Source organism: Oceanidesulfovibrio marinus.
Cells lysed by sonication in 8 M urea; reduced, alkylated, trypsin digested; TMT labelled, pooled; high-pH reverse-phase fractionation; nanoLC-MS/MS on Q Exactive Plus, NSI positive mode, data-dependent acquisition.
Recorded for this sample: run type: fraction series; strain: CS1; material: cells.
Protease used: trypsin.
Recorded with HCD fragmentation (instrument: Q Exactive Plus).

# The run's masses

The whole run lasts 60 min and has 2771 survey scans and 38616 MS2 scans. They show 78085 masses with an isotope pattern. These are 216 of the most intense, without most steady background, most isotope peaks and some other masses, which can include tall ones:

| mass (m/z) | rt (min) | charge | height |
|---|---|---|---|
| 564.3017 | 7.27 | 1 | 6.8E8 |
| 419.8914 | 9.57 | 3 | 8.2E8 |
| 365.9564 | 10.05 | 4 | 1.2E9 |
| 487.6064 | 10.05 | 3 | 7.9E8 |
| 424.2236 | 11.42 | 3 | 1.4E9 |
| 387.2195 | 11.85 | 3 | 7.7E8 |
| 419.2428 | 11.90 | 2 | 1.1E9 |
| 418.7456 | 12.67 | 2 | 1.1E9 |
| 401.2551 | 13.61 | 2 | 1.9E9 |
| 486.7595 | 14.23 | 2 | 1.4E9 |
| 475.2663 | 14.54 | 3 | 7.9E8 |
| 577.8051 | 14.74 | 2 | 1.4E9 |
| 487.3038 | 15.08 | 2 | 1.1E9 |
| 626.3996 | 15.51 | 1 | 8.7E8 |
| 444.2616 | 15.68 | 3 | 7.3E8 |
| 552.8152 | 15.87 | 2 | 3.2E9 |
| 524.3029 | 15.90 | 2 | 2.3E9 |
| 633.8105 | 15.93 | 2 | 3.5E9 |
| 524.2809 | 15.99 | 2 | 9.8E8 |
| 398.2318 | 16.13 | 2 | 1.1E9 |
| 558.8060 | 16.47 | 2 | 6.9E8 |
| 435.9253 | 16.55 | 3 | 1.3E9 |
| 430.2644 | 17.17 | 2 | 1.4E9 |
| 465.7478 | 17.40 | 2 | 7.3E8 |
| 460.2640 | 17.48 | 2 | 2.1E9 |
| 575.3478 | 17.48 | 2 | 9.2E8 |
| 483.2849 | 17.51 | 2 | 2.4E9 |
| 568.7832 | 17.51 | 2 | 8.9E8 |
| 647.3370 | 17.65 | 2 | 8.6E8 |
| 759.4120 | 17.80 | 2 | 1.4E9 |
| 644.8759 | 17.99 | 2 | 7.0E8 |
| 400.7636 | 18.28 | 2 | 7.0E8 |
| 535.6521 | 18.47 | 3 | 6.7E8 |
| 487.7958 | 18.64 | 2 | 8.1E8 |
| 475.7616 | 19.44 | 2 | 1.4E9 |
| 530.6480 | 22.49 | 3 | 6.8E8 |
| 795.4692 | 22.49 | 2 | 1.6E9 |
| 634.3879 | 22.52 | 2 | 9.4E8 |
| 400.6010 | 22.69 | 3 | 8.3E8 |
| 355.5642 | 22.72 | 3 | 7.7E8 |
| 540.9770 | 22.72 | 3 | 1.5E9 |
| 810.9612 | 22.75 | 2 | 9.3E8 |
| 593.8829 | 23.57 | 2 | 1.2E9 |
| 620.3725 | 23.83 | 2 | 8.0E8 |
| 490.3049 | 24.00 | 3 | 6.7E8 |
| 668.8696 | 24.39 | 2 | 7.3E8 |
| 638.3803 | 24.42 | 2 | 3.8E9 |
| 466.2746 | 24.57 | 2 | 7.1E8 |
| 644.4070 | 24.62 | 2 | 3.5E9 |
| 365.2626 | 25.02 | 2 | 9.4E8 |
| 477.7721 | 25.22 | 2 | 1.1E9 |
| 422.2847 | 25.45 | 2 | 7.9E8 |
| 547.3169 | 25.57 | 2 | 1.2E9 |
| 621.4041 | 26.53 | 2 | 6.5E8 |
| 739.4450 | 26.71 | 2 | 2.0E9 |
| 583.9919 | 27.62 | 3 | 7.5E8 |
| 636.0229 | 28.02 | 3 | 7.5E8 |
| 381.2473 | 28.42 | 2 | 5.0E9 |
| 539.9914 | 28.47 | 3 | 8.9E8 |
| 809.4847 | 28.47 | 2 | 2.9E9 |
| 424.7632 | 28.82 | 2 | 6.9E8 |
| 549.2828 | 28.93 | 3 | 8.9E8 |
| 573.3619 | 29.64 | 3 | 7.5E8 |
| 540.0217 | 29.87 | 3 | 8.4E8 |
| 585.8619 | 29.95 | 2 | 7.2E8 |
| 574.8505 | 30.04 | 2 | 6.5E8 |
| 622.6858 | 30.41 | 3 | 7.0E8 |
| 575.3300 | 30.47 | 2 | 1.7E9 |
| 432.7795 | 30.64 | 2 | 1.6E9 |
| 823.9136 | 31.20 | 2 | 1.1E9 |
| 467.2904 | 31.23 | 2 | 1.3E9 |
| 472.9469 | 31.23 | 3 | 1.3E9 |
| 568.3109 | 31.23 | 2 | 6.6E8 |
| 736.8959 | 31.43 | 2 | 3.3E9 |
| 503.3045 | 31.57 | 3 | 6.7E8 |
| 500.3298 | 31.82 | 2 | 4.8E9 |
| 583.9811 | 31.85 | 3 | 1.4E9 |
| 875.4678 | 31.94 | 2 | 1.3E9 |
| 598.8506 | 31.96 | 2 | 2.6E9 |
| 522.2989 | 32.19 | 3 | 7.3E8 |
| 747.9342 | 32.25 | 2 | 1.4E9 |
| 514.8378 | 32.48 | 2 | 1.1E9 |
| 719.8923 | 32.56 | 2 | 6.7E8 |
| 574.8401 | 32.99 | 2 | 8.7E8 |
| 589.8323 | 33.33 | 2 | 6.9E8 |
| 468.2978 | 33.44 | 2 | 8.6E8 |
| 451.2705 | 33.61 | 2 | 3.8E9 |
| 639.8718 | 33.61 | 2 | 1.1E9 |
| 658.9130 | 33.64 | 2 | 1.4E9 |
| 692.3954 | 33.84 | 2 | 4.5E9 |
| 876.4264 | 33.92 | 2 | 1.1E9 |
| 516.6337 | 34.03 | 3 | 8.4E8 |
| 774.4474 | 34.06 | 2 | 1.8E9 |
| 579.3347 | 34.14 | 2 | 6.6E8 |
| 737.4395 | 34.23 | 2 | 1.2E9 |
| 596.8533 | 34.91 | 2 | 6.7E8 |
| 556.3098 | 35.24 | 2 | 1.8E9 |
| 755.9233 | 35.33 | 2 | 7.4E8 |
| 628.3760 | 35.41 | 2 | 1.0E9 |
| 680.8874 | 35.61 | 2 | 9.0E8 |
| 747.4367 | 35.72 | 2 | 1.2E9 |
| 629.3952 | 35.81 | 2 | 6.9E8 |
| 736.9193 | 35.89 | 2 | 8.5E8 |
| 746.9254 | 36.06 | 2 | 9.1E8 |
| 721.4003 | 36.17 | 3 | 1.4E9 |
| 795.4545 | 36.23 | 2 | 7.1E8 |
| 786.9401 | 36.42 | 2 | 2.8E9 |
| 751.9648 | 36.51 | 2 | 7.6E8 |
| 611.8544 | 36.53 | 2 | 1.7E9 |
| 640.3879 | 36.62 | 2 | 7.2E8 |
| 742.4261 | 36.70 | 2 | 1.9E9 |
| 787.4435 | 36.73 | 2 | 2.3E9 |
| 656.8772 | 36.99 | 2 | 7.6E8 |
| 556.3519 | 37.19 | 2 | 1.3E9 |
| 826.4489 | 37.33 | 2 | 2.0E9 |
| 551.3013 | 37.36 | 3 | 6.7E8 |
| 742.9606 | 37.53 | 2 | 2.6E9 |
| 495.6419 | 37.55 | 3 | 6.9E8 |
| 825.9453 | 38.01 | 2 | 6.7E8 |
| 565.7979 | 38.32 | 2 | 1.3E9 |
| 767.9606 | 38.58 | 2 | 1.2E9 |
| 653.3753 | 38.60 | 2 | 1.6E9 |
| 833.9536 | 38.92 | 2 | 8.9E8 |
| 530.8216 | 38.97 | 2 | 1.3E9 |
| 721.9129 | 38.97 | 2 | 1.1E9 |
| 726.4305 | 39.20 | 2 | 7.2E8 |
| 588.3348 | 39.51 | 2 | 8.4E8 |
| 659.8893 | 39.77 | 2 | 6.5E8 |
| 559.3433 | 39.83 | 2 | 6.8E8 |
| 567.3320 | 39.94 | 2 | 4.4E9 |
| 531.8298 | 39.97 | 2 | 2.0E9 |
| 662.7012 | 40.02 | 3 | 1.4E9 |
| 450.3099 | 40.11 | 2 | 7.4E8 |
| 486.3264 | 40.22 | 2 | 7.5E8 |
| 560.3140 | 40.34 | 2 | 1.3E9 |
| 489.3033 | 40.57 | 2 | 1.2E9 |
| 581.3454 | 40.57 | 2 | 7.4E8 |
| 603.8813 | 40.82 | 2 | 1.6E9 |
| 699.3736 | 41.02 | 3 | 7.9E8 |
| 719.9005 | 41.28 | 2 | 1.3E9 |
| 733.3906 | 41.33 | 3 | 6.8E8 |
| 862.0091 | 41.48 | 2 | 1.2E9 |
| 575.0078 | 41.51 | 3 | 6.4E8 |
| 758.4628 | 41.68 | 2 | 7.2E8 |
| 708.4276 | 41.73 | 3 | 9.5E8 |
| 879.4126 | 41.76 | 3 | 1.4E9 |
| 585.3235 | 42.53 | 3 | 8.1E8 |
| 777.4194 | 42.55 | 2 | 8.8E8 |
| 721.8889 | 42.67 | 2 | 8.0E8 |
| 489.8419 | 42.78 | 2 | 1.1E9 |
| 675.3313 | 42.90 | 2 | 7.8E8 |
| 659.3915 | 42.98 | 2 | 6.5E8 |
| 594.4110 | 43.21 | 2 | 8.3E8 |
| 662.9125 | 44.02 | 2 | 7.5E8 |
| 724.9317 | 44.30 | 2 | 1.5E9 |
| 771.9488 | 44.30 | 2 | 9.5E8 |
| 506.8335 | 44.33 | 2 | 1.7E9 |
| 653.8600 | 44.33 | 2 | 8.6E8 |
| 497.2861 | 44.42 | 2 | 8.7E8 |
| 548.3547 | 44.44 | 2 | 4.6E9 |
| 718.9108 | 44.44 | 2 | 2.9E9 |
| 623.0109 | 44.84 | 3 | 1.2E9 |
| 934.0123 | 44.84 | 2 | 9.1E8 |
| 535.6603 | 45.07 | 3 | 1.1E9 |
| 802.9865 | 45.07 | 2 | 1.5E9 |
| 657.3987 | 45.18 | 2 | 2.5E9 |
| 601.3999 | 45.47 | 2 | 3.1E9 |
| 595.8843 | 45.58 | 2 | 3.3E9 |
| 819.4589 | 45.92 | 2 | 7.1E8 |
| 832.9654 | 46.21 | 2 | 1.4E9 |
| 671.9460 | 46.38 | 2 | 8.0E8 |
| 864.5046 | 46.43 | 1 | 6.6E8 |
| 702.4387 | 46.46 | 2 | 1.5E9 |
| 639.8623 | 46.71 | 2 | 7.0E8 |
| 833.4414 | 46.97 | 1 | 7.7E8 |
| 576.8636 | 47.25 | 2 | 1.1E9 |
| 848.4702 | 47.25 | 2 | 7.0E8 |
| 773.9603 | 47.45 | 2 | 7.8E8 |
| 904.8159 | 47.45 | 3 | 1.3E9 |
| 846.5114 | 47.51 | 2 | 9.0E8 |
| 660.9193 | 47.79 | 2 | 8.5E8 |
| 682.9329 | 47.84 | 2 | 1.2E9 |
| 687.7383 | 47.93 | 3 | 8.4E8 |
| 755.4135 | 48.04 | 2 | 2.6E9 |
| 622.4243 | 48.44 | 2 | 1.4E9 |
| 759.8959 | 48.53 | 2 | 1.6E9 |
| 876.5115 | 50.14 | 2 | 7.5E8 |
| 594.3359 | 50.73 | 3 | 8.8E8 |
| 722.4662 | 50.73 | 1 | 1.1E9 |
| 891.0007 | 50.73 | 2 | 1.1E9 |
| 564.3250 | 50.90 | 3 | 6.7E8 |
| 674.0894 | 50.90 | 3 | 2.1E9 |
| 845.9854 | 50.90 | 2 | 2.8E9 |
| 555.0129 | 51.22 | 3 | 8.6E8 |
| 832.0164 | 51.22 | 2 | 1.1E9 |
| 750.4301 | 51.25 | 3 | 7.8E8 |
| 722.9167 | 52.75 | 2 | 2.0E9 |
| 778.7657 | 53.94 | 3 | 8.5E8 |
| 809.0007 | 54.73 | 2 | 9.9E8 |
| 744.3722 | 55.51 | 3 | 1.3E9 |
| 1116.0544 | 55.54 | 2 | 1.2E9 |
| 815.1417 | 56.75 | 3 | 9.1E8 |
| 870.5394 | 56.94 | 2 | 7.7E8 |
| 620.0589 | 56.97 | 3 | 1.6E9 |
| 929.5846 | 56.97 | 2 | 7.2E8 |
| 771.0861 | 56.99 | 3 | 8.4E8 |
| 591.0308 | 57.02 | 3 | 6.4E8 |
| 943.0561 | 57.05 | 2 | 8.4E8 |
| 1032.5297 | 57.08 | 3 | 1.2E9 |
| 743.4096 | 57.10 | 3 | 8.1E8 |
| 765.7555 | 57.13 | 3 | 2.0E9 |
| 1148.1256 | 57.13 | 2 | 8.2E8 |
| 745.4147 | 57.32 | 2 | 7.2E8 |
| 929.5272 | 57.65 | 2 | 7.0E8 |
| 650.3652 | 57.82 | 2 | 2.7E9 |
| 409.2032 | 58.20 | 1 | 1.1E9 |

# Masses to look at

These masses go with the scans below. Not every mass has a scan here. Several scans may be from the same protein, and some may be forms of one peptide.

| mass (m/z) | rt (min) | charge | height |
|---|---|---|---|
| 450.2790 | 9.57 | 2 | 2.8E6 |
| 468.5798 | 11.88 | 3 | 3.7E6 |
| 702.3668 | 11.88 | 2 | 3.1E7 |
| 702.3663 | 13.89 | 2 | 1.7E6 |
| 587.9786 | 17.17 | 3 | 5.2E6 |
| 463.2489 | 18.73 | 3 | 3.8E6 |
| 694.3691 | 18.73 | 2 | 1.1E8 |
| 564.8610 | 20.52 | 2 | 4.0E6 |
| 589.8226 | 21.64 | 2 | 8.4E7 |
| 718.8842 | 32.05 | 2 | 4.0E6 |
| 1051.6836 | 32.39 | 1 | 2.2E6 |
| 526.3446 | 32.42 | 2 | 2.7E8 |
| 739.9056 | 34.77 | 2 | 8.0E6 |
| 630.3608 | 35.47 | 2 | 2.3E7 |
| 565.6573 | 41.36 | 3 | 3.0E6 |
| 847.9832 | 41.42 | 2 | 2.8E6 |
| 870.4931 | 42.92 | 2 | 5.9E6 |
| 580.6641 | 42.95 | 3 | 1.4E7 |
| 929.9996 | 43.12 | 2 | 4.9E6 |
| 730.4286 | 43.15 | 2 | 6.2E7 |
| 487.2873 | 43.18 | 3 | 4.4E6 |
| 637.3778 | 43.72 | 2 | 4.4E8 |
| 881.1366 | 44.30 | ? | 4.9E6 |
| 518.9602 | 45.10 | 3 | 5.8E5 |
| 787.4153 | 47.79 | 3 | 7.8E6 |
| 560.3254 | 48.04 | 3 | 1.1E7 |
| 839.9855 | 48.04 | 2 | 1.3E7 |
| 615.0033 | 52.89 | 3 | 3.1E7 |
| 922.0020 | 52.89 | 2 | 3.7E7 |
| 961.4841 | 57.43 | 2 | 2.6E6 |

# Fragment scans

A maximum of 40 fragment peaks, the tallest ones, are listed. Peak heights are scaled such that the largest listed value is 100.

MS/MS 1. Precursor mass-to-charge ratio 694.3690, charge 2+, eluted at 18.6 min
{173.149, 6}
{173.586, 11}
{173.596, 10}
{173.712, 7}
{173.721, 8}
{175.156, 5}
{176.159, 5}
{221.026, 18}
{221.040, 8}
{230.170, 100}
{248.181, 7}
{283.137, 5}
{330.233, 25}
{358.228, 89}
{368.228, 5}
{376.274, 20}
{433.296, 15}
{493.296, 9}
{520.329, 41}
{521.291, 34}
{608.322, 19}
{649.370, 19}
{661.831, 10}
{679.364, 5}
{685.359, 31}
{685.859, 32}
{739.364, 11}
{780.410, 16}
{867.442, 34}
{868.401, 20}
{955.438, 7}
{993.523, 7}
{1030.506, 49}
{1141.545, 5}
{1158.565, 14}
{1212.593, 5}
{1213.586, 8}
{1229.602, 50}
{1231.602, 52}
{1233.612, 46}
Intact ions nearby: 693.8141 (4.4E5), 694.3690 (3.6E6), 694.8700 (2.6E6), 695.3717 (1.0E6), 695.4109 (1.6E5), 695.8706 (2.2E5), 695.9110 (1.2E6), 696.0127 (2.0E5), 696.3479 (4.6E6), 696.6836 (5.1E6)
Annotation: 376.27 y1, 433.30 y2, 520.33 y3, 649.37 y4, 780.41 y5, 867.44 y6, 1030.51 y7, 358.23 b1, 521.29 b2, 608.32 b3, 739.36 b4, 868.40 b5, 955.44 b6, 330.23 a1, 493.30 a2, 685.36 precursor-H2O^2, 685.86 precursor-NH3^2, 230.17 whole tag
Hits:
* [TMT6plex]-QYSMESGK[TMT6plex], probability 0.99

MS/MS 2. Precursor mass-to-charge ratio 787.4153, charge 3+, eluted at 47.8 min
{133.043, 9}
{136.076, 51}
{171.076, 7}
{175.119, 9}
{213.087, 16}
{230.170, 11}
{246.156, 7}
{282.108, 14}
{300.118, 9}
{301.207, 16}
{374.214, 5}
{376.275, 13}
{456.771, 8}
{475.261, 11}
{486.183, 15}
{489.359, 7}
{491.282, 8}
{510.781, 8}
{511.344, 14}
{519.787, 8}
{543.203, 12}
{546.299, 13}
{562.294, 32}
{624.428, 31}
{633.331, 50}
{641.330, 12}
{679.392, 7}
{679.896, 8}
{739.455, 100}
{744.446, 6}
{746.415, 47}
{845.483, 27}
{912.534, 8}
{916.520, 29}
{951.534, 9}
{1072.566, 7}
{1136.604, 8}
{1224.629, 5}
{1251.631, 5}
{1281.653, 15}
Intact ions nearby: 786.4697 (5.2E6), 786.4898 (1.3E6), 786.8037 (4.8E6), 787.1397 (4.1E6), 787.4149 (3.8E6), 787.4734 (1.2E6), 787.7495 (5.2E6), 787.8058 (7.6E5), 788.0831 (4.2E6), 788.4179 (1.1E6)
Annotation: 175.12 y1, 246.16 y2, 374.21 y3, 475.26 y4, 562.29 y5, 633.33 y6, 746.42 y7, 845.48 y8, 916.52 y9, 1136.60 y11, 1251.63 y12, 301.21 b1, 511.34 b3, 624.43 b4, 739.46 b5, 951.53 b7, 1224.63 b10, 1281.65 b11, 213.09 int. DP, 282.11 int. PDS-H2O, 300.12 int. PDS, 486.18 int. PDSAD, 543.20 int. PDSADG, 136.08 Y immonium, 230.17 whole tag
Hits:
* [TMT6plex]-APLLDPDSADGYAVLASTQAR, probability 0.99

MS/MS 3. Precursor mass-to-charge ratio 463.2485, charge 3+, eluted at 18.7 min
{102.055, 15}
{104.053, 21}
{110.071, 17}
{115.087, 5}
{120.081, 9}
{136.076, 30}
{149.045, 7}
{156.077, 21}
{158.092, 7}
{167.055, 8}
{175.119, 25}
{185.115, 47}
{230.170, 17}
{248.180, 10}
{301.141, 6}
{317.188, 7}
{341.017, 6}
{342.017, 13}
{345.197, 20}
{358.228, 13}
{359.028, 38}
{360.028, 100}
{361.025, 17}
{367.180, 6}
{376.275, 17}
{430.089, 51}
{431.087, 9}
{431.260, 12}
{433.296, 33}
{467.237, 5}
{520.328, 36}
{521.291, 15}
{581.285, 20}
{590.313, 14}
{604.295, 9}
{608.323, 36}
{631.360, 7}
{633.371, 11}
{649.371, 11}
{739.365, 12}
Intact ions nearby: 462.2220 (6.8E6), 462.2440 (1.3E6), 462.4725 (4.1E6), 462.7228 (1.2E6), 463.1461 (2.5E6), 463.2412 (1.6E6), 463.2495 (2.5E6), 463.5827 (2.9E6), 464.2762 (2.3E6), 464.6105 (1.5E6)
The same neutral mass as scan 1, at another charge and at about the same time. The peaks in common include scan 1's b1, b2, b3, b4, y1, y2, y3 and y4.
Annotation: 376.28 y1, 433.30 y2, 520.33 y3, 649.37 y4, 358.23 b1, 521.29 b2, 608.32 b3, 739.37 b4, 631.36 y4-H2O, 590.31 b3-H2O, 102.06 E immonium, 104.05 M immonium, 136.08 Y immonium, 230.17 whole tag
Hits:
* [TMT6plex]-QYSMESGK[TMT6plex], probability 0.99

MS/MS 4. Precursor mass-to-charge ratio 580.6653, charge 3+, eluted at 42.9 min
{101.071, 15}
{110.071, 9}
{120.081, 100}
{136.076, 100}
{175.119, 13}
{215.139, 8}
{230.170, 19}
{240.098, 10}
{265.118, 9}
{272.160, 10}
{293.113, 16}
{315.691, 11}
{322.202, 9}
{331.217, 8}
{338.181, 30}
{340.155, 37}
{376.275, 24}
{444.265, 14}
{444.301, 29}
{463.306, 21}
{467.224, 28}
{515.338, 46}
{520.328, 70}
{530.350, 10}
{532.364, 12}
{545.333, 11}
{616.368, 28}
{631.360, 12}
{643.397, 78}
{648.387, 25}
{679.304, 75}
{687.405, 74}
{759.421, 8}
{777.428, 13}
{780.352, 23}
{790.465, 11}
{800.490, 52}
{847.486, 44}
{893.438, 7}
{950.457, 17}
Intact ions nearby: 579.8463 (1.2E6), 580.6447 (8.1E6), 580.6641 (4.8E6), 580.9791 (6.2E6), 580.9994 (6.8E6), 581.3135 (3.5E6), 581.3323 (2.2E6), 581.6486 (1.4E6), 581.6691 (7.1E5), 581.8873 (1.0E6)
Annotation: 376.28 y1, 463.31 y2, 520.33 y3, 648.39 y4, 777.43 y5, 545.33 b3, 616.37 b4, 687.41 b5, 800.49 b6, 631.36 y4-NH3, 315.69 y4-H2O^2, 759.42 y5-H2O, 101.07 Q immonium, 136.08 Y immonium, 230.17 whole tag
Hits:
* [TMT6plex]-MLAAALYEQGSK[TMT6plex], probability 0.99
Another precursor seems to contribute: [TMT6plex]-TLAQFGLTPDEYR (3+), giving 175.12 y1, 338.18 y2, 444.30 b2, 467.22 y3, 515.34 b3, 643.40 b4, 679.30 y5, 780.35 y6, 790.47 b5, 847.49 b6, 893.44 y7, 950.46 y8

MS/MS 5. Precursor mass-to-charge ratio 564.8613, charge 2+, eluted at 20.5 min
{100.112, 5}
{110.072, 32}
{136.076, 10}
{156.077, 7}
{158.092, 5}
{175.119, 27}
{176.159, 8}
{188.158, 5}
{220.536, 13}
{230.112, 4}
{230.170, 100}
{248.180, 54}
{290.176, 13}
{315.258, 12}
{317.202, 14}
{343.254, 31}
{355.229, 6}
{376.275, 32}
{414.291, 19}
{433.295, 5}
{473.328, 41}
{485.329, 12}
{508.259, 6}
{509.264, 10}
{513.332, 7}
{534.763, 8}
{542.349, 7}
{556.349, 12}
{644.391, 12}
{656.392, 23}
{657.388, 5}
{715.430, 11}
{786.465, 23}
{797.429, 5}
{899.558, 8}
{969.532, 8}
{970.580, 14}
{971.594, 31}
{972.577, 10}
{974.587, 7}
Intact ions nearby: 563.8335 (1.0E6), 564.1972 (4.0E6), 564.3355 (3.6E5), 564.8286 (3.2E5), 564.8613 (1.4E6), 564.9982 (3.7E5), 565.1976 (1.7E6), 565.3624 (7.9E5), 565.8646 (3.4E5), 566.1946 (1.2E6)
Annotation: 376.28 y1, 473.33 y2, 644.39 y4, 715.43 y5, 786.47 y6, 343.25 b1, 414.29 b2, 485.33 b3, 542.35 b4, 656.39 b5, 315.26 a1, 556.35 precursor-NH3^2, 230.17 whole tag
Hits:
* [TMT6plex]-LAAGNPK[TMT6plex], probability 0.99

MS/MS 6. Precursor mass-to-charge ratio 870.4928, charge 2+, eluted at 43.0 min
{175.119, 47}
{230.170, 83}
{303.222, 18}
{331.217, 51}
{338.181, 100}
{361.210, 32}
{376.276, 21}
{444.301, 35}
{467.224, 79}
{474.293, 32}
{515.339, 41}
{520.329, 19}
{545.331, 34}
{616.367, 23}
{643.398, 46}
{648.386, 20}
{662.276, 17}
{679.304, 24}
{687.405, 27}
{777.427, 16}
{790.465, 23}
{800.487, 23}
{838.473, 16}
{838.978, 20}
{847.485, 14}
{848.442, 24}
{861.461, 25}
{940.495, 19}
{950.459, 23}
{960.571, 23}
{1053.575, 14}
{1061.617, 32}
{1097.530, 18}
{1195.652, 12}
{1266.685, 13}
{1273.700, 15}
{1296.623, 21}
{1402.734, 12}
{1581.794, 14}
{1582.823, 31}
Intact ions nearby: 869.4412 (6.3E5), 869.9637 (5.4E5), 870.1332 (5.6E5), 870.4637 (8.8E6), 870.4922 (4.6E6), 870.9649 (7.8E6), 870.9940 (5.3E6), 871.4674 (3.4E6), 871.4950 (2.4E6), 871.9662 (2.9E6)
The same neutral mass as scan 4, in a different charge state and at about the same time. The peaks in common include that scan's b3, b4, b5, b6, y1, y3, y4 and y5.
Annotation: 376.28 y1, 520.33 y3, 648.39 y4, 777.43 y5, 940.50 y6, 1053.58 y7, 1195.65 y9, 1266.69 y10, 361.21 b1, 474.29 b2, 545.33 b3, 616.37 b4, 687.41 b5, 800.49 b6, 230.17 whole tag
Hits:
* [TMT6plex]-MLAAALYEQGSK[TMT6plex], probability 0.99
Another precursor seems to contribute: [TMT6plex]-TLAQFGLTPDEYR (2+), giving 175.12 y1, 338.18 y2, 444.30 b2, 467.22 y3, 515.34 b3, 643.40 b4, 679.30 y5, 790.47 b5, 847.49 b6, 950.46 y8, 960.57 b7, 1061.62 b8, 1097.53 y9, 1273.70 b10, 1296.62 y11, 1402.73 b11

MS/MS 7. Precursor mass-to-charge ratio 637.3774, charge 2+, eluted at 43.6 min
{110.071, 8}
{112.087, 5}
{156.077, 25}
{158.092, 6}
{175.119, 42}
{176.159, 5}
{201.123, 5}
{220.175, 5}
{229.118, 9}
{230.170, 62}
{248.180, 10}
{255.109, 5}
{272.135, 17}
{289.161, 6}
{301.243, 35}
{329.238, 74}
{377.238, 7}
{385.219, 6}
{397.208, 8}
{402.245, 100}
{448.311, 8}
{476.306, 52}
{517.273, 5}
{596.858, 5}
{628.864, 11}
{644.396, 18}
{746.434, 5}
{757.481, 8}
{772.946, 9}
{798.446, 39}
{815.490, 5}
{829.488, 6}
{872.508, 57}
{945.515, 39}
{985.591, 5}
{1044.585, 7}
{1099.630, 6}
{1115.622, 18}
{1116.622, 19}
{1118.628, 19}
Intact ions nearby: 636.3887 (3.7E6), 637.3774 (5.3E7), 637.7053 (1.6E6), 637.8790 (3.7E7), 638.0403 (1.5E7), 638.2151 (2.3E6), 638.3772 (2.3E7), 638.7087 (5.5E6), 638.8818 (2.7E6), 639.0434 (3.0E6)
Annotation: 175.12 y1, 289.16 y2, 402.25 y3, 517.27 y4, 798.45 y7, 945.52 y8, 329.24 b1, 476.31 b2, 644.40 b4, 757.48 b5, 872.51 b6, 985.59 b7, 1099.63 b8, 158.09 y1-NH3, 272.14 y2-NH3, 385.22 y3-NH3, 301.24 a1, 448.31 a2, 628.86 precursor-NH3^2, 201.12 int. ID-CO, 229.12 int. ID, 397.21 int. PAID, 112.09 R-NH3 immonium, 230.17 whole tag
Hits:
* [TMT6plex]-VFPAIDINR, probability 0.99

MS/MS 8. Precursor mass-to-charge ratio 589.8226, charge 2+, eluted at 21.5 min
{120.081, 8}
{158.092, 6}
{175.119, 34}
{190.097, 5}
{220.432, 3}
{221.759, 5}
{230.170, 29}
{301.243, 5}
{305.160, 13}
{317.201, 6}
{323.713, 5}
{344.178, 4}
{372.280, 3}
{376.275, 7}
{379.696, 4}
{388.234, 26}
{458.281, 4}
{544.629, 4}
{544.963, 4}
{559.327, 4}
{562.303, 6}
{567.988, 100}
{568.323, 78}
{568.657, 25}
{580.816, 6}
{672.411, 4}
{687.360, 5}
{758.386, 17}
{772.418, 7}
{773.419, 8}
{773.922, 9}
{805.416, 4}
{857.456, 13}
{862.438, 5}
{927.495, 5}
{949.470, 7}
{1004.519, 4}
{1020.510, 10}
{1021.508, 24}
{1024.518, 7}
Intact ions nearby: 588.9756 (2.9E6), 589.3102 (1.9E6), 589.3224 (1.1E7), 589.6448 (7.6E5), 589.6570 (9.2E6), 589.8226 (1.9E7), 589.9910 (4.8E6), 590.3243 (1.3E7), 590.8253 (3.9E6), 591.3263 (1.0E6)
Annotation: 175.12 y1, 862.44 y8, 317.20 b1, 758.39 b6, 857.46 b7, 1004.52 b8, 158.09 y1-NH3, 305.16 y2-NH3, 379.70 y7-NH3^2, 580.82 precursor-H2O^2, 120.08 F immonium, 230.17 whole tag
Hits:
* [TMT6plex]-SSGEPAVFR, probability 0.99

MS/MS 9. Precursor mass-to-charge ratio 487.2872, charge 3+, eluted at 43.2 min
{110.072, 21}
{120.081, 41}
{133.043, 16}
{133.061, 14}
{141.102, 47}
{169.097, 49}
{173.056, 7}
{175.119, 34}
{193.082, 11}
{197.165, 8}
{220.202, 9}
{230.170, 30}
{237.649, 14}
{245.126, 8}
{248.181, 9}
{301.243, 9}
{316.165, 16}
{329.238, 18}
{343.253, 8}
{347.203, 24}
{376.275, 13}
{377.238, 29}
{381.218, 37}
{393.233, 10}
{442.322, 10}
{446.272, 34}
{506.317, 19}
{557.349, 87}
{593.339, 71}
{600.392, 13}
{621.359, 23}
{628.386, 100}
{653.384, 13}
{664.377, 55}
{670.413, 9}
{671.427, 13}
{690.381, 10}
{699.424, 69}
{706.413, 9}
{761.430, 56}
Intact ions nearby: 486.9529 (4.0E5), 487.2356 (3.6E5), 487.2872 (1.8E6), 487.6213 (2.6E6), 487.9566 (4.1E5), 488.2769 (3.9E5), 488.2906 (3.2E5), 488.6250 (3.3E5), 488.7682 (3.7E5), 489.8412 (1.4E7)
Annotation: 175.12 y1, 347.20 y3, 446.27 y4, 593.34 y5, 664.38 y6, 761.43 y7, 381.22 y7^2, 329.24 b1, 442.32 b2, 557.35 b3, 628.39 b4, 699.42 b5, 301.24 a1, 600.39 a4, 671.43 a5, 141.10 int. AP-CO, 169.10 int. AP, 316.17 int. PAF, 120.08 F immonium, 230.17 whole tag
Hits:
* [TMT6plex]-VLDAAPAFVTAR, probability 0.99

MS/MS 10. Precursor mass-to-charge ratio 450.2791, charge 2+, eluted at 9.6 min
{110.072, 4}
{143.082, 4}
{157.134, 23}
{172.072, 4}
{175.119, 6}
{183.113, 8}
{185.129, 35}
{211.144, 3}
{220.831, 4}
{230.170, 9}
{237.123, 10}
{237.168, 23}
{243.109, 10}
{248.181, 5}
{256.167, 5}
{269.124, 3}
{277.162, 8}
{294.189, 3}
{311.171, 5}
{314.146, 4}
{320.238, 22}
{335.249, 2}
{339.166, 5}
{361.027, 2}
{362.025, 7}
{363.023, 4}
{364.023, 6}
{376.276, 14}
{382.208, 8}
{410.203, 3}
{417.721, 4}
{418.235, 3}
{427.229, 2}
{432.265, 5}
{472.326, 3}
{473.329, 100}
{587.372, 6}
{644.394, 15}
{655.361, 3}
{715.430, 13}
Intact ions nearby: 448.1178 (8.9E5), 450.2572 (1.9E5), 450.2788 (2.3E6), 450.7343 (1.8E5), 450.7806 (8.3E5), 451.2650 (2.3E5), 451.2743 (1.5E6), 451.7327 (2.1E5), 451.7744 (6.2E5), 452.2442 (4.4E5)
Relative to scan 5, the neutral mass is about 229.16 Da lighter. Shared peaks include scan 5's y1, y2, y4 and y5. Moved by the same mass: that scan's b2 to 185.13, b3 to 256.17, b5 to 427.23.
Annotation: 376.28 y1, 473.33 y2, 587.37 y3, 644.39 y4, 715.43 y5, 185.13 b2, 256.17 b3, 427.23 b5, 410.20 b5-NH3, 157.13 a2, 143.08 int. AA, 172.07 int. GN, 243.11 int. AGN, 269.12 int. GNP, 314.15 int. AAGN, 230.17 whole tag
Hits:
* LAAGNPK[TMT6plex], probability 0.99

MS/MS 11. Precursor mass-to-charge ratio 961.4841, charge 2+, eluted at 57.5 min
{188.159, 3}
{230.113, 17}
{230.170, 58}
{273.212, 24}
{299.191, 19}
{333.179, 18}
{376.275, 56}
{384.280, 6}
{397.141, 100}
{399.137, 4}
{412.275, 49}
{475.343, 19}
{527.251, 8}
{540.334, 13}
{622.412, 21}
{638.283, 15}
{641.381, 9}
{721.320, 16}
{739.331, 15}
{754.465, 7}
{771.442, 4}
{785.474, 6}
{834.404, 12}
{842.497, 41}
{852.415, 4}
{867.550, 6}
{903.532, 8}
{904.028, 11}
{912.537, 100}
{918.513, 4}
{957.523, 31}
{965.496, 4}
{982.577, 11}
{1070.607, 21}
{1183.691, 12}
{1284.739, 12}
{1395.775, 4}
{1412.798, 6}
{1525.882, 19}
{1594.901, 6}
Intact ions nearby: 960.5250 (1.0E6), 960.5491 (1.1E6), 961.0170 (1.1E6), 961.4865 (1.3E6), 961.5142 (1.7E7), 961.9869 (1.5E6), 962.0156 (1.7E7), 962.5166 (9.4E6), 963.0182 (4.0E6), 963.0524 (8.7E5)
Annotation: 230.11 y2, 771.44 b5, 918.51 b6, 957.52 b7-H2O, 230.17 whole tag
Hits:
* [TMT6plex]-EADLLFGPFAELC[Carbamidomethyl]PN, probability 0.55
* anything else, probability 0.45

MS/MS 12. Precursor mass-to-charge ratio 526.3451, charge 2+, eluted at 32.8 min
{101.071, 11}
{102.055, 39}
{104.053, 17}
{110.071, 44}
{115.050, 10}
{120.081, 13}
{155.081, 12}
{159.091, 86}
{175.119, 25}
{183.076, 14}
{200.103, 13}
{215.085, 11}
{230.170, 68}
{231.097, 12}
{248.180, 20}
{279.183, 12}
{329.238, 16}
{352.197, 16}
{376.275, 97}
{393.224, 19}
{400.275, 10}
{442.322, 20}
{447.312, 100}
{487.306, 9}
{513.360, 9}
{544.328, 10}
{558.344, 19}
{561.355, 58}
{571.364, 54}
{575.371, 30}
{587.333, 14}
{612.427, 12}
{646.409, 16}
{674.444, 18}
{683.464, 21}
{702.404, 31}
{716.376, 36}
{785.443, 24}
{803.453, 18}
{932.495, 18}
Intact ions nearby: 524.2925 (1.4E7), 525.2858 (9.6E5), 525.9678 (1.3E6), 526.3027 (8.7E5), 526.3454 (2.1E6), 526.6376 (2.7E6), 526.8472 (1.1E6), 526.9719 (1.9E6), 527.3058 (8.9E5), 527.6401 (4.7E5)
Annotation: 175.12 y1, 400.28 b2, 513.36 b3, 612.43 b4, 683.46 b5, 352.20 y3-NH3, 230.17 whole tag
Hits:
* [TMT6plex]-GLIVAPPR, probability 0.90

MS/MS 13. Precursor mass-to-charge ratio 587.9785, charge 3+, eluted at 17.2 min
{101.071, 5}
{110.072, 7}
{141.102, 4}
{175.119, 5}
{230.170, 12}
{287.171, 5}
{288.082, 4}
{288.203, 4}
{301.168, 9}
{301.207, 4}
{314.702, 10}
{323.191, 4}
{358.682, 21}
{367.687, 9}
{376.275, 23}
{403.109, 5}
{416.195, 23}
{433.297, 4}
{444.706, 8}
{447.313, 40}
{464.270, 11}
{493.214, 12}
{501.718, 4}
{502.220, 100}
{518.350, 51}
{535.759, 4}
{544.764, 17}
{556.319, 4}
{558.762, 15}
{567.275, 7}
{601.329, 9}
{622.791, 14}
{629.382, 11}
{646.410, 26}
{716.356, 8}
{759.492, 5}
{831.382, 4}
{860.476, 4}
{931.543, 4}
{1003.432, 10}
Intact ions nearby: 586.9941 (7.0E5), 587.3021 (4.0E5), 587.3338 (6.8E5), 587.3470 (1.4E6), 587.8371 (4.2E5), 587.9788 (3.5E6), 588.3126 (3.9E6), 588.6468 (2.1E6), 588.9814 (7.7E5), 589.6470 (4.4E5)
Annotation: 376.28 y1, 447.31 y2, 518.35 y3, 646.41 y4, 759.49 y5, 931.54 y7, 301.21 b1, 464.27 b2, 601.33 b3, 301.17 b3^2, 716.36 b4, 358.68 b4^2, 831.38 b5, 416.20 b5^2, 444.71 b6^2, 1003.43 b7, 502.22 b7^2, 558.76 b8^2, 622.79 b9^2, 629.38 y4-NH3, 493.21 b7-H2O^2, 288.08 int. DN[Deamidated]G, 403.11 int. DN[Deamidated]GD, 101.07 Q immonium, 110.07 H immonium, 230.17 whole tag
Hits:
* [TMT6plex]-AYHDN[Deamidated]GDIQAAK[TMT6plex], probability 0.99

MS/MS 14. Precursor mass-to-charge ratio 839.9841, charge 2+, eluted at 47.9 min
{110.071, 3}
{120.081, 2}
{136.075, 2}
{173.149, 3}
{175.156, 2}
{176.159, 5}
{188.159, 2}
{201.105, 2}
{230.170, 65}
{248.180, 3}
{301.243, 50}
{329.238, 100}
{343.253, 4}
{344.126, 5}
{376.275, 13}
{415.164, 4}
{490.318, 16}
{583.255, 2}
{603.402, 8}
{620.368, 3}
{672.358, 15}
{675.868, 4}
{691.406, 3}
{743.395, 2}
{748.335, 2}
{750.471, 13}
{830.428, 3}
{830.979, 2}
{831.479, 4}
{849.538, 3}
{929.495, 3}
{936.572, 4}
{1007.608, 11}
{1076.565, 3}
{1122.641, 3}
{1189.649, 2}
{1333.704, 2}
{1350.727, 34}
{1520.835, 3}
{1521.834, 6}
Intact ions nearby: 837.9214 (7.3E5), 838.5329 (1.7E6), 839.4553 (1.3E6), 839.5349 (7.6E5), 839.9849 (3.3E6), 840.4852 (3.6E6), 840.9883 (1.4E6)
Annotation: 376.28 y1, 490.32 y2, 603.40 y3, 750.47 y4, 849.54 y5, 936.57 y6, 1007.61 y7, 1122.64 y8, 1350.73 y10, 675.87 y10^2, 329.24 b1, 672.36 b4, 743.40 b5, 830.43 b6, 929.50 b7, 1076.57 b8, 1189.65 b9, 1333.70 y10-NH3, 301.24 a1, 830.98 precursor-H2O^2, 344.13 int. PMD, 415.16 int. PMDA, 120.08 F immonium, 230.17 whole tag, 831.48 precursor-H2O^2+i
Hits:
* [TMT6plex]-VPMDASVFINK[TMT6plex], probability 0.99

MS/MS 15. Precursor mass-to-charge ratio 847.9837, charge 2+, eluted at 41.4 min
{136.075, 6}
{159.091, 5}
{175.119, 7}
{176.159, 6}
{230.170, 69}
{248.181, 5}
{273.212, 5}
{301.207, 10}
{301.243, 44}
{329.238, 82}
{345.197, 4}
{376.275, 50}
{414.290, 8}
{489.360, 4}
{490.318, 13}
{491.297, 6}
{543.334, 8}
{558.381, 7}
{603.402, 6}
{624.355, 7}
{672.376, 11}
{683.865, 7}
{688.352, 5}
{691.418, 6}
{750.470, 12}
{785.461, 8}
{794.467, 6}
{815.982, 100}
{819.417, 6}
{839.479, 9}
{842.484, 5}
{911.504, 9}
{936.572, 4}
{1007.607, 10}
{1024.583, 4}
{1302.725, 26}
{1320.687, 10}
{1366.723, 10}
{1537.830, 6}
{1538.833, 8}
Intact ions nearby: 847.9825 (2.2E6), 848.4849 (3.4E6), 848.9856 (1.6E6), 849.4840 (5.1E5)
Relative to scan 14, the neutral mass is about 16.00 Da heavier. The peaks in common include scan 14's b1, y1, y2, y3, y4, y6 and y7. Shifted by that mass, divided by the ion's charge: that scan's b4 to 688.35, y10 to 1366.72, y10^2 to 683.87.
Annotation: 376.28 y1, 490.32 y2, 603.40 y3, 750.47 y4, 936.57 y6, 1007.61 y7, 1366.72 y10, 683.87 y10^2, 329.24 b1, 688.35 b4, 1302.73 y10-CH4SO, 624.36 b4-CH4SO, 301.24 a1, 815.98 precursor-CH4SO^2, 230.17 whole tag
Hits:
* [TMT6plex]-VPM[Oxidation]DASVFINK[TMT6plex], probability 0.99

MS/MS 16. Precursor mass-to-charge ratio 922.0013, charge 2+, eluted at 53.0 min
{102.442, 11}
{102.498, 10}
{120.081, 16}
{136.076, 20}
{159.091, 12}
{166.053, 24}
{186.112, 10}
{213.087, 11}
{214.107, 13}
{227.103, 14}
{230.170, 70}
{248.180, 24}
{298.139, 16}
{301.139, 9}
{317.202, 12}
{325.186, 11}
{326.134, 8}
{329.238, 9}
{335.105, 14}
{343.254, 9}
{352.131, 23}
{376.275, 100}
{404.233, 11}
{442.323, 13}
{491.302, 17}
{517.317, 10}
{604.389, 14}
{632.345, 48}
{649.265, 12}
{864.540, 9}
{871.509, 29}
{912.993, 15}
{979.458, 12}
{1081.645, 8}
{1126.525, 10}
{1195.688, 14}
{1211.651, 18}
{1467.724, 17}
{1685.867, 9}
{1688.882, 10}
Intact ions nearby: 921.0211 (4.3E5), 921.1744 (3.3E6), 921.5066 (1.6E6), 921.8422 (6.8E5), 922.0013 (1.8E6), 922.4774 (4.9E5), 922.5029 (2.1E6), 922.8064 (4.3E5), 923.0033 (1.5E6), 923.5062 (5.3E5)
Annotation: 376.28 y1, 491.30 y2, 604.39 y3, 864.54 y5, 1211.65 y8, 317.20 b1, 404.23 b2, 517.32 b3, 632.35 b4, 979.46 b7, 1126.53 b8, 1467.72 b11, 912.99 precursor-H2O^2, 120.08 F immonium, 230.17 whole tag
Hits:
* [TMT6plex]-SSIDSMEFLLDK[TMT6plex], probability 0.99

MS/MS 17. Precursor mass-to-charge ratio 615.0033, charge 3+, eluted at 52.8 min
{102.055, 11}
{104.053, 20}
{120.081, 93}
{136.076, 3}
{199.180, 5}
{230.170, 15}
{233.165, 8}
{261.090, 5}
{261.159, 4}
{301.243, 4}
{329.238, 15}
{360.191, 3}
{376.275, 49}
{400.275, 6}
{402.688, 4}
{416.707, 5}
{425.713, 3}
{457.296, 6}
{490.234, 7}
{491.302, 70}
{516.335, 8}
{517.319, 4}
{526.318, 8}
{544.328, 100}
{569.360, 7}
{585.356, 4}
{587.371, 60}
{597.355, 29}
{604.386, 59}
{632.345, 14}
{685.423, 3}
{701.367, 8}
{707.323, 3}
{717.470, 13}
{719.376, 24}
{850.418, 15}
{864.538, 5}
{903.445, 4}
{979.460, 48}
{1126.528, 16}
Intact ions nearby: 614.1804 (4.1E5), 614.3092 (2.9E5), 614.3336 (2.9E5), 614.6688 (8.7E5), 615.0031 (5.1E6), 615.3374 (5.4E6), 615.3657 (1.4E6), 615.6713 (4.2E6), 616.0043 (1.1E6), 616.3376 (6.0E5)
Same neutral mass as scan 16, at another charge and at about the same time. Recurring here: scan 16's b3, b4, b7, b8, y1, y2, y3 and y5.
Annotation: 376.28 y1, 491.30 y2, 604.39 y3, 717.47 y4, 864.54 y5, 517.32 b3, 632.35 b4, 719.38 b5, 850.42 b6, 979.46 b7, 1126.53 b8, 701.37 b5-H2O, 233.17 int. FL-CO, 261.09 int. ME, 261.16 int. FL, 102.06 E immonium, 104.05 M immonium, 120.08 F immonium, 230.17 whole tag
Hits:
* [TMT6plex]-SSIDSMEFLLDK[TMT6plex], probability 0.99

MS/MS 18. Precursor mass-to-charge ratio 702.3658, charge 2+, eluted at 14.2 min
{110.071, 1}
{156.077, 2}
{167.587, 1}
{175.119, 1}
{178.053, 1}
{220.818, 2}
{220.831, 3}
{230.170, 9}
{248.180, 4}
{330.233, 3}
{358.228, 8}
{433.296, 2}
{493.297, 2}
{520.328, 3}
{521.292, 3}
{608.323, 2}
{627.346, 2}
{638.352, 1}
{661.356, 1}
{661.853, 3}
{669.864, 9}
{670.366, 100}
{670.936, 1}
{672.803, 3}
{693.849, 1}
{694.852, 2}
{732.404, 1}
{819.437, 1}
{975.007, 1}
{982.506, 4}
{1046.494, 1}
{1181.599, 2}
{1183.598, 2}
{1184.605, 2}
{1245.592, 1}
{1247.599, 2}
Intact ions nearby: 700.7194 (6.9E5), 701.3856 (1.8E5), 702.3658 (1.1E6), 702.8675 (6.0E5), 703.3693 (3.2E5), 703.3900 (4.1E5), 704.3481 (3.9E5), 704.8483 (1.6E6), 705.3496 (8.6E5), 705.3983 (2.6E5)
Relative to scan 3, the neutral mass is about 15.99 Da heavier. Shared peaks include scan 3's b1, b2, b3, y2 and y3.
Annotation: 433.30 y2, 520.33 y3, 1046.49 y7, 358.23 b1, 521.29 b2, 608.32 b3, 732.40 y5-CH4SO, 819.44 y6-CH4SO, 982.51 y7-CH4SO, 330.23 a1, 493.30 a2, 670.37 precursor-CH4SO^2, 693.85 precursor-NH3^2, 230.17 whole tag
Hits:
* [TMT6plex]-QYSM[Oxidation]ESGK[TMT6plex], probability 0.90

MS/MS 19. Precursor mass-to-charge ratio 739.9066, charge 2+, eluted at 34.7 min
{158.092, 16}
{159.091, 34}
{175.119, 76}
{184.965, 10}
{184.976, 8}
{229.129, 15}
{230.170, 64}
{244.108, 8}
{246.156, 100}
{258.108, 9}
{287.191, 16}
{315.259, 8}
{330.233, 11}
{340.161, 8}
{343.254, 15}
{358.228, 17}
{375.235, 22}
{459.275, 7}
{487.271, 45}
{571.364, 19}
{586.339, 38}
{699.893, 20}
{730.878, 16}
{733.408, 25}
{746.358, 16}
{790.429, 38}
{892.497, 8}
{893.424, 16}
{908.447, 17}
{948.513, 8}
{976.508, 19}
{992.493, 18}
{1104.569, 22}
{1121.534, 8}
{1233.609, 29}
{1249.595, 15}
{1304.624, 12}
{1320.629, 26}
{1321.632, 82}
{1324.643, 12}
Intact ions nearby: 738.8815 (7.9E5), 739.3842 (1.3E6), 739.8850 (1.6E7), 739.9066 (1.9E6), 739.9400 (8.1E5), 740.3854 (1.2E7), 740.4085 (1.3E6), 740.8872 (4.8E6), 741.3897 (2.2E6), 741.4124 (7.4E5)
Annotation: 175.12 y1, 375.24 y3, 908.45 y8, 343.25 b1, 571.36 b3, 892.50 b6, 1104.57 b8, 158.09 y1-NH3, 315.26 a1, 230.17 whole tag
Hits:
* [TMT6plex]-ILDGTYPDTVR, probability 0.99
Another precursor seems to contribute: [TMT6plex]-GAEVFGWQEAR (2+), giving 246.16 y2, 358.23 b2, 487.27 b3, 586.34 b4, 733.41 b5, 746.36 y6, 790.43 b6, 893.42 y7, 976.51 b7, 992.49 y8, 1121.53 y9, 1233.61 b9

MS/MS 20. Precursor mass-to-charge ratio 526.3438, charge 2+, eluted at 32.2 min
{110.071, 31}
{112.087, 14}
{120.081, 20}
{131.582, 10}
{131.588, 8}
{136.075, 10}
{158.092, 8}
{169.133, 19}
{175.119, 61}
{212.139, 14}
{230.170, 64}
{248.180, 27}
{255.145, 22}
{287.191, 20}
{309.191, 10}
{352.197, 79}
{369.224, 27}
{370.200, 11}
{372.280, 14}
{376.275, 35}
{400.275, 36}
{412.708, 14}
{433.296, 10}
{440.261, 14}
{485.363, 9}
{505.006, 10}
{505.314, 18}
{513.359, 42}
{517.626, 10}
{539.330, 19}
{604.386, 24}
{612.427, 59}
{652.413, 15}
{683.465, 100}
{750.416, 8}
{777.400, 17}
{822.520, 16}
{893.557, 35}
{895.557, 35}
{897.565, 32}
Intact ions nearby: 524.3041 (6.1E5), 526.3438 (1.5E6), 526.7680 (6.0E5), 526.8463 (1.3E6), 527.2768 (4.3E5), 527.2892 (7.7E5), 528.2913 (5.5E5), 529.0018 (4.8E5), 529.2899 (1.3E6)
Same precursor as scan 12. Recurring here: that scan's b2, b3, b4, b5 and y1.
Annotation: 175.12 y1, 369.22 y3, 440.26 y4, 539.33 y5, 652.41 y6, 287.19 b1, 400.28 b2, 513.36 b3, 612.43 b4, 683.47 b5, 158.09 y1-NH3, 255.15 y2-NH3, 352.20 y3-NH3, 372.28 a2, 485.36 a3, 112.09 R-NH3 immonium, 230.17 whole tag
Hits:
* [TMT6plex]-GLIVAPPR, probability 0.99

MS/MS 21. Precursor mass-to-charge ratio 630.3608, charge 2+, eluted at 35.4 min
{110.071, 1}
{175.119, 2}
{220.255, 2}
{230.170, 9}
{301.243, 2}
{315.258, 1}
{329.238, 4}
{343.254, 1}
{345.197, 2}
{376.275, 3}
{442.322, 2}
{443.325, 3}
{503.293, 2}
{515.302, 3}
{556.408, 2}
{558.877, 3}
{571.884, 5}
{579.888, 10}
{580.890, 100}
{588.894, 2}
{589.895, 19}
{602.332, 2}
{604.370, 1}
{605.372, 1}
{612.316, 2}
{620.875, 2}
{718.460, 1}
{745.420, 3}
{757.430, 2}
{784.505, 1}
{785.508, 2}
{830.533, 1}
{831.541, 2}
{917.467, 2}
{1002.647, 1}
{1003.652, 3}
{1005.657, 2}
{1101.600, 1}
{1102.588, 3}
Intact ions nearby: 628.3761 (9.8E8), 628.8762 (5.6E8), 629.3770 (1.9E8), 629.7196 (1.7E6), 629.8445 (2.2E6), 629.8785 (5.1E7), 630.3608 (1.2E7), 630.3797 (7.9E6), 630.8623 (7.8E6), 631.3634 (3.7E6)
Annotation: 175.12 y1, 503.29 y5, 745.42 y7, 917.47 y9, 343.25 b1, 515.30 b3, 757.43 b5, 315.26 a1, 230.17 whole tag
Hits:
* [TMT6plex]-IGDLELSAGR, probability 0.90

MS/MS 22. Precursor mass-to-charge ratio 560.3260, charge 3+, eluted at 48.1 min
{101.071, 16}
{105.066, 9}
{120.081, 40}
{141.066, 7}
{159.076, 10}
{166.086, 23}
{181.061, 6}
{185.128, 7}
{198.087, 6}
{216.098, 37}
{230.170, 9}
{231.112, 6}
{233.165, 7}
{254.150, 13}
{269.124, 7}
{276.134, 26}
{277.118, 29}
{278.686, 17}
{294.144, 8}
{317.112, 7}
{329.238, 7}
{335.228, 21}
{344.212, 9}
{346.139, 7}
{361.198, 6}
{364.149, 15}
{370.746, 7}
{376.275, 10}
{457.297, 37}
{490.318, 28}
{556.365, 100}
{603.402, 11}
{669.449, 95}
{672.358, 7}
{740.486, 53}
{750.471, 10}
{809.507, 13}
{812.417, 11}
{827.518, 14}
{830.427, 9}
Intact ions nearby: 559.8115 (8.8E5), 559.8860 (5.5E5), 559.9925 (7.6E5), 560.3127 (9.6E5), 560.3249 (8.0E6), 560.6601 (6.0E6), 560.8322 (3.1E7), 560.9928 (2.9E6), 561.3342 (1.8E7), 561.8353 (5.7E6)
The same neutral mass as scan 14, in a different charge state and at about the same time. Recurring here: scan 14's b1, b4, b6, y1, y2, y3 and y4.
Annotation: 376.28 y1, 490.32 y2, 603.40 y3, 750.47 y4, 329.24 b1, 672.36 b4, 830.43 b6, 812.42 b6-H2O, 120.08 F immonium, 230.17 whole tag
Hits:
* [TMT6plex]-VPMDASVFINK[TMT6plex], probability 0.99

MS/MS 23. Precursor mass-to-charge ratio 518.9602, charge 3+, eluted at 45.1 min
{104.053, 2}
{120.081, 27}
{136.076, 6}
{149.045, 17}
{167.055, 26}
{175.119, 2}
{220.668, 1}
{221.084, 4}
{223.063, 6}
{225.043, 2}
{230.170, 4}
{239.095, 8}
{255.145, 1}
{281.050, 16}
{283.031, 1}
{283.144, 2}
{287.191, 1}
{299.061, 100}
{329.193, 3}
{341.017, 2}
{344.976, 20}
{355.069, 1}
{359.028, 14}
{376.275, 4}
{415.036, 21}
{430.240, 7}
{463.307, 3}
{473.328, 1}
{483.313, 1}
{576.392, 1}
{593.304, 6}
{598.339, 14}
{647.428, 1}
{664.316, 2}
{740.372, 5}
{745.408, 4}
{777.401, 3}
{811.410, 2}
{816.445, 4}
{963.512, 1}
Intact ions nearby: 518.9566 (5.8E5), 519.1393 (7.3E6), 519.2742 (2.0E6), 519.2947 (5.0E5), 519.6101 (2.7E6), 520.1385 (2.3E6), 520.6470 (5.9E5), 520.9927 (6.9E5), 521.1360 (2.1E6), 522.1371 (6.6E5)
Annotation: 376.28 y1, 463.31 y2, 576.39 y3, 647.43 y4, 664.32 b4, 777.40 b5, 104.05 M immonium, 230.17 whole tag
Hits:
* [TMT6plex]-SMSELMALSK[TMT6plex], probability 0.90
Another precursor seems to contribute: [TMT6plex]-GPVDFAFYTGPR (3+), giving 175.12 y1, 329.19 y3, 430.24 y4, 483.31 b3, 593.30 y5, 598.34 b4, 740.37 y6, 745.41 b5, 811.41 y7, 816.45 b6, 963.51 b7

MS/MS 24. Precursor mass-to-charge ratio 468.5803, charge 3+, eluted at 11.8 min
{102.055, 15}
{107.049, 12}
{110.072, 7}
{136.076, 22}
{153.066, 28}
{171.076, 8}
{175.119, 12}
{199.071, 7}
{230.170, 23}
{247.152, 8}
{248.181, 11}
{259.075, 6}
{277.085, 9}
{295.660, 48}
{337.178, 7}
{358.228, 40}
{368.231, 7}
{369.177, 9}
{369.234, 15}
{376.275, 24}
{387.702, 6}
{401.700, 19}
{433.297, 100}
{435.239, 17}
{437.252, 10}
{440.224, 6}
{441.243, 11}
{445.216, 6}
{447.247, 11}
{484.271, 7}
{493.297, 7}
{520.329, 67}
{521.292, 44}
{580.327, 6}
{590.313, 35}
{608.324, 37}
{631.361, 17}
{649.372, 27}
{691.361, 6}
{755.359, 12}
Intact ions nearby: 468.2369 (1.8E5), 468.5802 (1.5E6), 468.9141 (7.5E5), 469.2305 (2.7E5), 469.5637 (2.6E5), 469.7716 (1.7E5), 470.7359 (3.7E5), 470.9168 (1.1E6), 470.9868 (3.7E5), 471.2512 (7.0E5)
The same neutral mass as scan 18, at another charge, but 2 min earlier. Shared peaks include scan 18's b1, b2, b3, y2 and y3.
Annotation: 376.28 y1, 433.30 y2, 520.33 y3, 649.37 y4, 358.23 b1, 521.29 b2, 608.32 b3, 755.36 b4, 631.36 y4-H2O, 590.31 b3-H2O, 691.36 b4-CH4SO, 493.30 a2, 580.33 a3, 447.25 precursor-CH4SO^3, 259.08 int. M[Oxidation]E-H2O, 277.09 int. M[Oxidation]E, 102.06 E immonium, 136.08 Y immonium, 230.17 whole tag
Hits:
* [TMT6plex]-QYSM[Oxidation]ESGK[TMT6plex], probability 0.99

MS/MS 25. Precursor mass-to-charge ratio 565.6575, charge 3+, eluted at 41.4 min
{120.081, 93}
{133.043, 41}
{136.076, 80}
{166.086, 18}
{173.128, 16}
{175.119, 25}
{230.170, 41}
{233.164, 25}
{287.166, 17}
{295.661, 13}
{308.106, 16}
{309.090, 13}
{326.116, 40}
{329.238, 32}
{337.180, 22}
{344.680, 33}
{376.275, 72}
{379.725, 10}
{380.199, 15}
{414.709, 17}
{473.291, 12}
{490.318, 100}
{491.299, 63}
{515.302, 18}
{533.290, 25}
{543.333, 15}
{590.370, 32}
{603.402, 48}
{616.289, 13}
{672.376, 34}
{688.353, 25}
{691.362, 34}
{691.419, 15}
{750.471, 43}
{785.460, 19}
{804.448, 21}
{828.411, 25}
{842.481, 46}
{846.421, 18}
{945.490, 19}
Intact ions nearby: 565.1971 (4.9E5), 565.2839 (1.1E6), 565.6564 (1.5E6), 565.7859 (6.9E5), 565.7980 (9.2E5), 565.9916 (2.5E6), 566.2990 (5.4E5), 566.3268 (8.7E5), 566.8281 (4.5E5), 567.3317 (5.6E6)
The same neutral mass as scan 15, in a different charge state and at about the same time. The peaks in common include scan 15's b1, b4, y1, y2, y3 and y4.
Annotation: 376.28 y1, 490.32 y2, 603.40 y3, 750.47 y4, 329.24 b1, 688.35 b4, 846.42 b6, 945.49 b7, 473.29 y2-NH3, 828.41 b6-H2O, 120.08 F immonium, 230.17 whole tag
Hits:
* [TMT6plex]-VPM[Oxidation]DASVFINK[TMT6plex], probability 0.99

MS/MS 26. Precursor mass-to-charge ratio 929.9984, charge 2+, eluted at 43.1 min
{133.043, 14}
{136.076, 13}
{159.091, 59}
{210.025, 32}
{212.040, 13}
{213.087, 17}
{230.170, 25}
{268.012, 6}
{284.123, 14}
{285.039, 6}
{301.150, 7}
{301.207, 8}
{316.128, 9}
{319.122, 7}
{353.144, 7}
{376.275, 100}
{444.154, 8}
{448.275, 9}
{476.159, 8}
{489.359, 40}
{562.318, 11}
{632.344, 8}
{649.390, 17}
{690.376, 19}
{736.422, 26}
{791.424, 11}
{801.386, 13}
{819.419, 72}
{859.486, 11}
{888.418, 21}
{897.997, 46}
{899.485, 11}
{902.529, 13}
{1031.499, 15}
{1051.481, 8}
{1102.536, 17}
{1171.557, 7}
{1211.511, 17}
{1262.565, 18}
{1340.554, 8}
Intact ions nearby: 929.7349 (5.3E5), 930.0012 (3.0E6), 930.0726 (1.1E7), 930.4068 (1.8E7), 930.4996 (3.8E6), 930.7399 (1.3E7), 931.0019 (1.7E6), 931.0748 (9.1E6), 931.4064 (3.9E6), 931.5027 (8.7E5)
Annotation: 376.28 y1, 632.34 b4, 898.00 precursor-CH4SO^2, 230.17 whole tag
Hits:
* [TMT6plex]-SSIDSM[Oxidation]EFLLDK[TMT6plex], probability 0.40
* anything else, probability 0.60

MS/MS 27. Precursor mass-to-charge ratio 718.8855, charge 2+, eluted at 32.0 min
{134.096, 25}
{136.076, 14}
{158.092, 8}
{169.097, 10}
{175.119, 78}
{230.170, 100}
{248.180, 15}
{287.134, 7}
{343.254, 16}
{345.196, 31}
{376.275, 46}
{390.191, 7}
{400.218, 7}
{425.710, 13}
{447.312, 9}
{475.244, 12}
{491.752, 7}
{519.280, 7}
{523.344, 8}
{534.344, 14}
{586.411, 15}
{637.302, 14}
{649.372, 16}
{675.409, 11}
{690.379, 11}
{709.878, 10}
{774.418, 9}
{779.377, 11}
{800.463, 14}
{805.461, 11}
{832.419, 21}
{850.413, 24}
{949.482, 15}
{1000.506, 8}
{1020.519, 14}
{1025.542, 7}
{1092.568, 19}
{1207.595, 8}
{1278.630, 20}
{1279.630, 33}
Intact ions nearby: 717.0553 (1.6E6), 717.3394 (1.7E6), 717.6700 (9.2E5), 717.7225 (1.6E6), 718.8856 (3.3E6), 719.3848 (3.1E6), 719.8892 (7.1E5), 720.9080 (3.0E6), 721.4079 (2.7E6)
Annotation: 175.12 y1, 800.46 y8, 1092.57 y10, 345.20 b1, 637.30 b3, 779.38 b5, 850.41 b6, 949.48 b7, 1020.52 b8, 158.09 y1-NH3, 287.13 y2-NH3, 400.22 y3-NH3, 709.88 precursor-H2O^2, 136.08 Y immonium, 230.17 whole tag
Hits:
* [TMT6plex]-DYEAAAVALER, probability 0.99

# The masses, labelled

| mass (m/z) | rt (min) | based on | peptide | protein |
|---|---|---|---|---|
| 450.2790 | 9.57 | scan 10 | LAAGNPK[TMT6plex] | prsT |
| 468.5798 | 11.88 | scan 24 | [TMT6plex]-QYSM[Oxidation]ESGK[TMT6plex] | rho |
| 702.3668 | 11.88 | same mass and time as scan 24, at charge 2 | [TMT6plex]-QYSM[Oxidation]ESGK[TMT6plex] | rho |
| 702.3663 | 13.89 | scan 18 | [TMT6plex]-QYSM[Oxidation]ESGK[TMT6plex] | rho |
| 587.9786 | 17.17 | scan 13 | [TMT6plex]-AYHDN[Deamidated]GDIQAAK[TMT6plex] | prsT |
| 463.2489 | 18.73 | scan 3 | [TMT6plex]-QYSMESGK[TMT6plex] | rho |
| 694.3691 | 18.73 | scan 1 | [TMT6plex]-QYSMESGK[TMT6plex] | rho |
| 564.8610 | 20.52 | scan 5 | [TMT6plex]-LAAGNPK[TMT6plex] | prsT |
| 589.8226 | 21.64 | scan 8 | [TMT6plex]-SSGEPAVFR | prsT |
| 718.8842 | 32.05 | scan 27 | [TMT6plex]-DYEAAAVALER | prsT |
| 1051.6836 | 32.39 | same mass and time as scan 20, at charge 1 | [TMT6plex]-GLIVAPPR | rho |
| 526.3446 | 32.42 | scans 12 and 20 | [TMT6plex]-GLIVAPPR | rho |
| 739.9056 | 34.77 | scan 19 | [TMT6plex]-ILDGTYPDTVR | ABC transporter substrate-binding protein (A0ABX6NB33) |
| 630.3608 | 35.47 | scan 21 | [TMT6plex]-IGDLELSAGR | prsT |
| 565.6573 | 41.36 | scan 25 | [TMT6plex]-VPM[Oxidation]DASVFINK[TMT6plex] | ABC transporter substrate-binding protein (A0ABX6NB33) |
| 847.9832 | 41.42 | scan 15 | [TMT6plex]-VPM[Oxidation]DASVFINK[TMT6plex] | ABC transporter substrate-binding protein (A0ABX6NB33) |
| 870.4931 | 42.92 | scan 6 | [TMT6plex]-MLAAALYEQGSK[TMT6plex] | prsT |
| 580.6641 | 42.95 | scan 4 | [TMT6plex]-MLAAALYEQGSK[TMT6plex] | prsT |
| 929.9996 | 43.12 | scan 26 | [TMT6plex]-SSIDSM[Oxidation]EFLLDK[TMT6plex] (only a guess) | rho, if the peptide is right |
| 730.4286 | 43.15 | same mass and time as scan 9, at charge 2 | [TMT6plex]-VLDAAPAFVTAR | prsT |
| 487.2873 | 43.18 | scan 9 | [TMT6plex]-VLDAAPAFVTAR | prsT |
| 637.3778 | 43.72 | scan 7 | [TMT6plex]-VFPAIDINR | rho |
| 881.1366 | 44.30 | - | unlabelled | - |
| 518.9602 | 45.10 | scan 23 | [TMT6plex]-SMSELMALSK[TMT6plex] | rho |
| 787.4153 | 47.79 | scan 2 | [TMT6plex]-APLLDPDSADGYAVLASTQAR | prsT |
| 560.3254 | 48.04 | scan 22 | [TMT6plex]-VPMDASVFINK[TMT6plex] | ABC transporter substrate-binding protein (A0ABX6NB33) |
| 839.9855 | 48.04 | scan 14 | [TMT6plex]-VPMDASVFINK[TMT6plex] | ABC transporter substrate-binding protein (A0ABX6NB33) |
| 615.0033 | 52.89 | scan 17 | [TMT6plex]-SSIDSMEFLLDK[TMT6plex] | rho |
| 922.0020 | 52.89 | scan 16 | [TMT6plex]-SSIDSMEFLLDK[TMT6plex] | rho |
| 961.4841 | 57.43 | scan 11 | [TMT6plex]-EADLLFGPFAELC[Carbamidomethyl]PN (uncertain) | ABC transporter substrate-binding protein (A0ABX6NB33), if the peptide is right |

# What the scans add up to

- Scans 1, 3, 7, 12, 16, 17, 18, 20, 23 and 24: 5 peptides of Transcription termination factor Rho (rho, A0A6P1ZIF2). These scans cover residues 27-36, 161-168, 188-195, 368-376 and 405-416 of its 432 residues. Scan 26 may belong here too.
- Scans 2, 4, 5, 6, 8, 9, 10, 13, 21 and 27: 8 peptides of PEP-CTERM system TPR-repeat protein PrsT (prsT, A0A6P1ZFK3). These scans cover residues 110-116, 356-366, 400-411, 640-660, 736-756, 784-793 and 924-935 of its 966 residues.
- Scans 14, 15, 19, 22 and 25: 2 peptides of ABC transporter substrate-binding protein (E8L03_02155, A0ABX6NB33). These scans cover residues 127-137 and 333-343 of its 453 residues. Scan 11 may belong here too.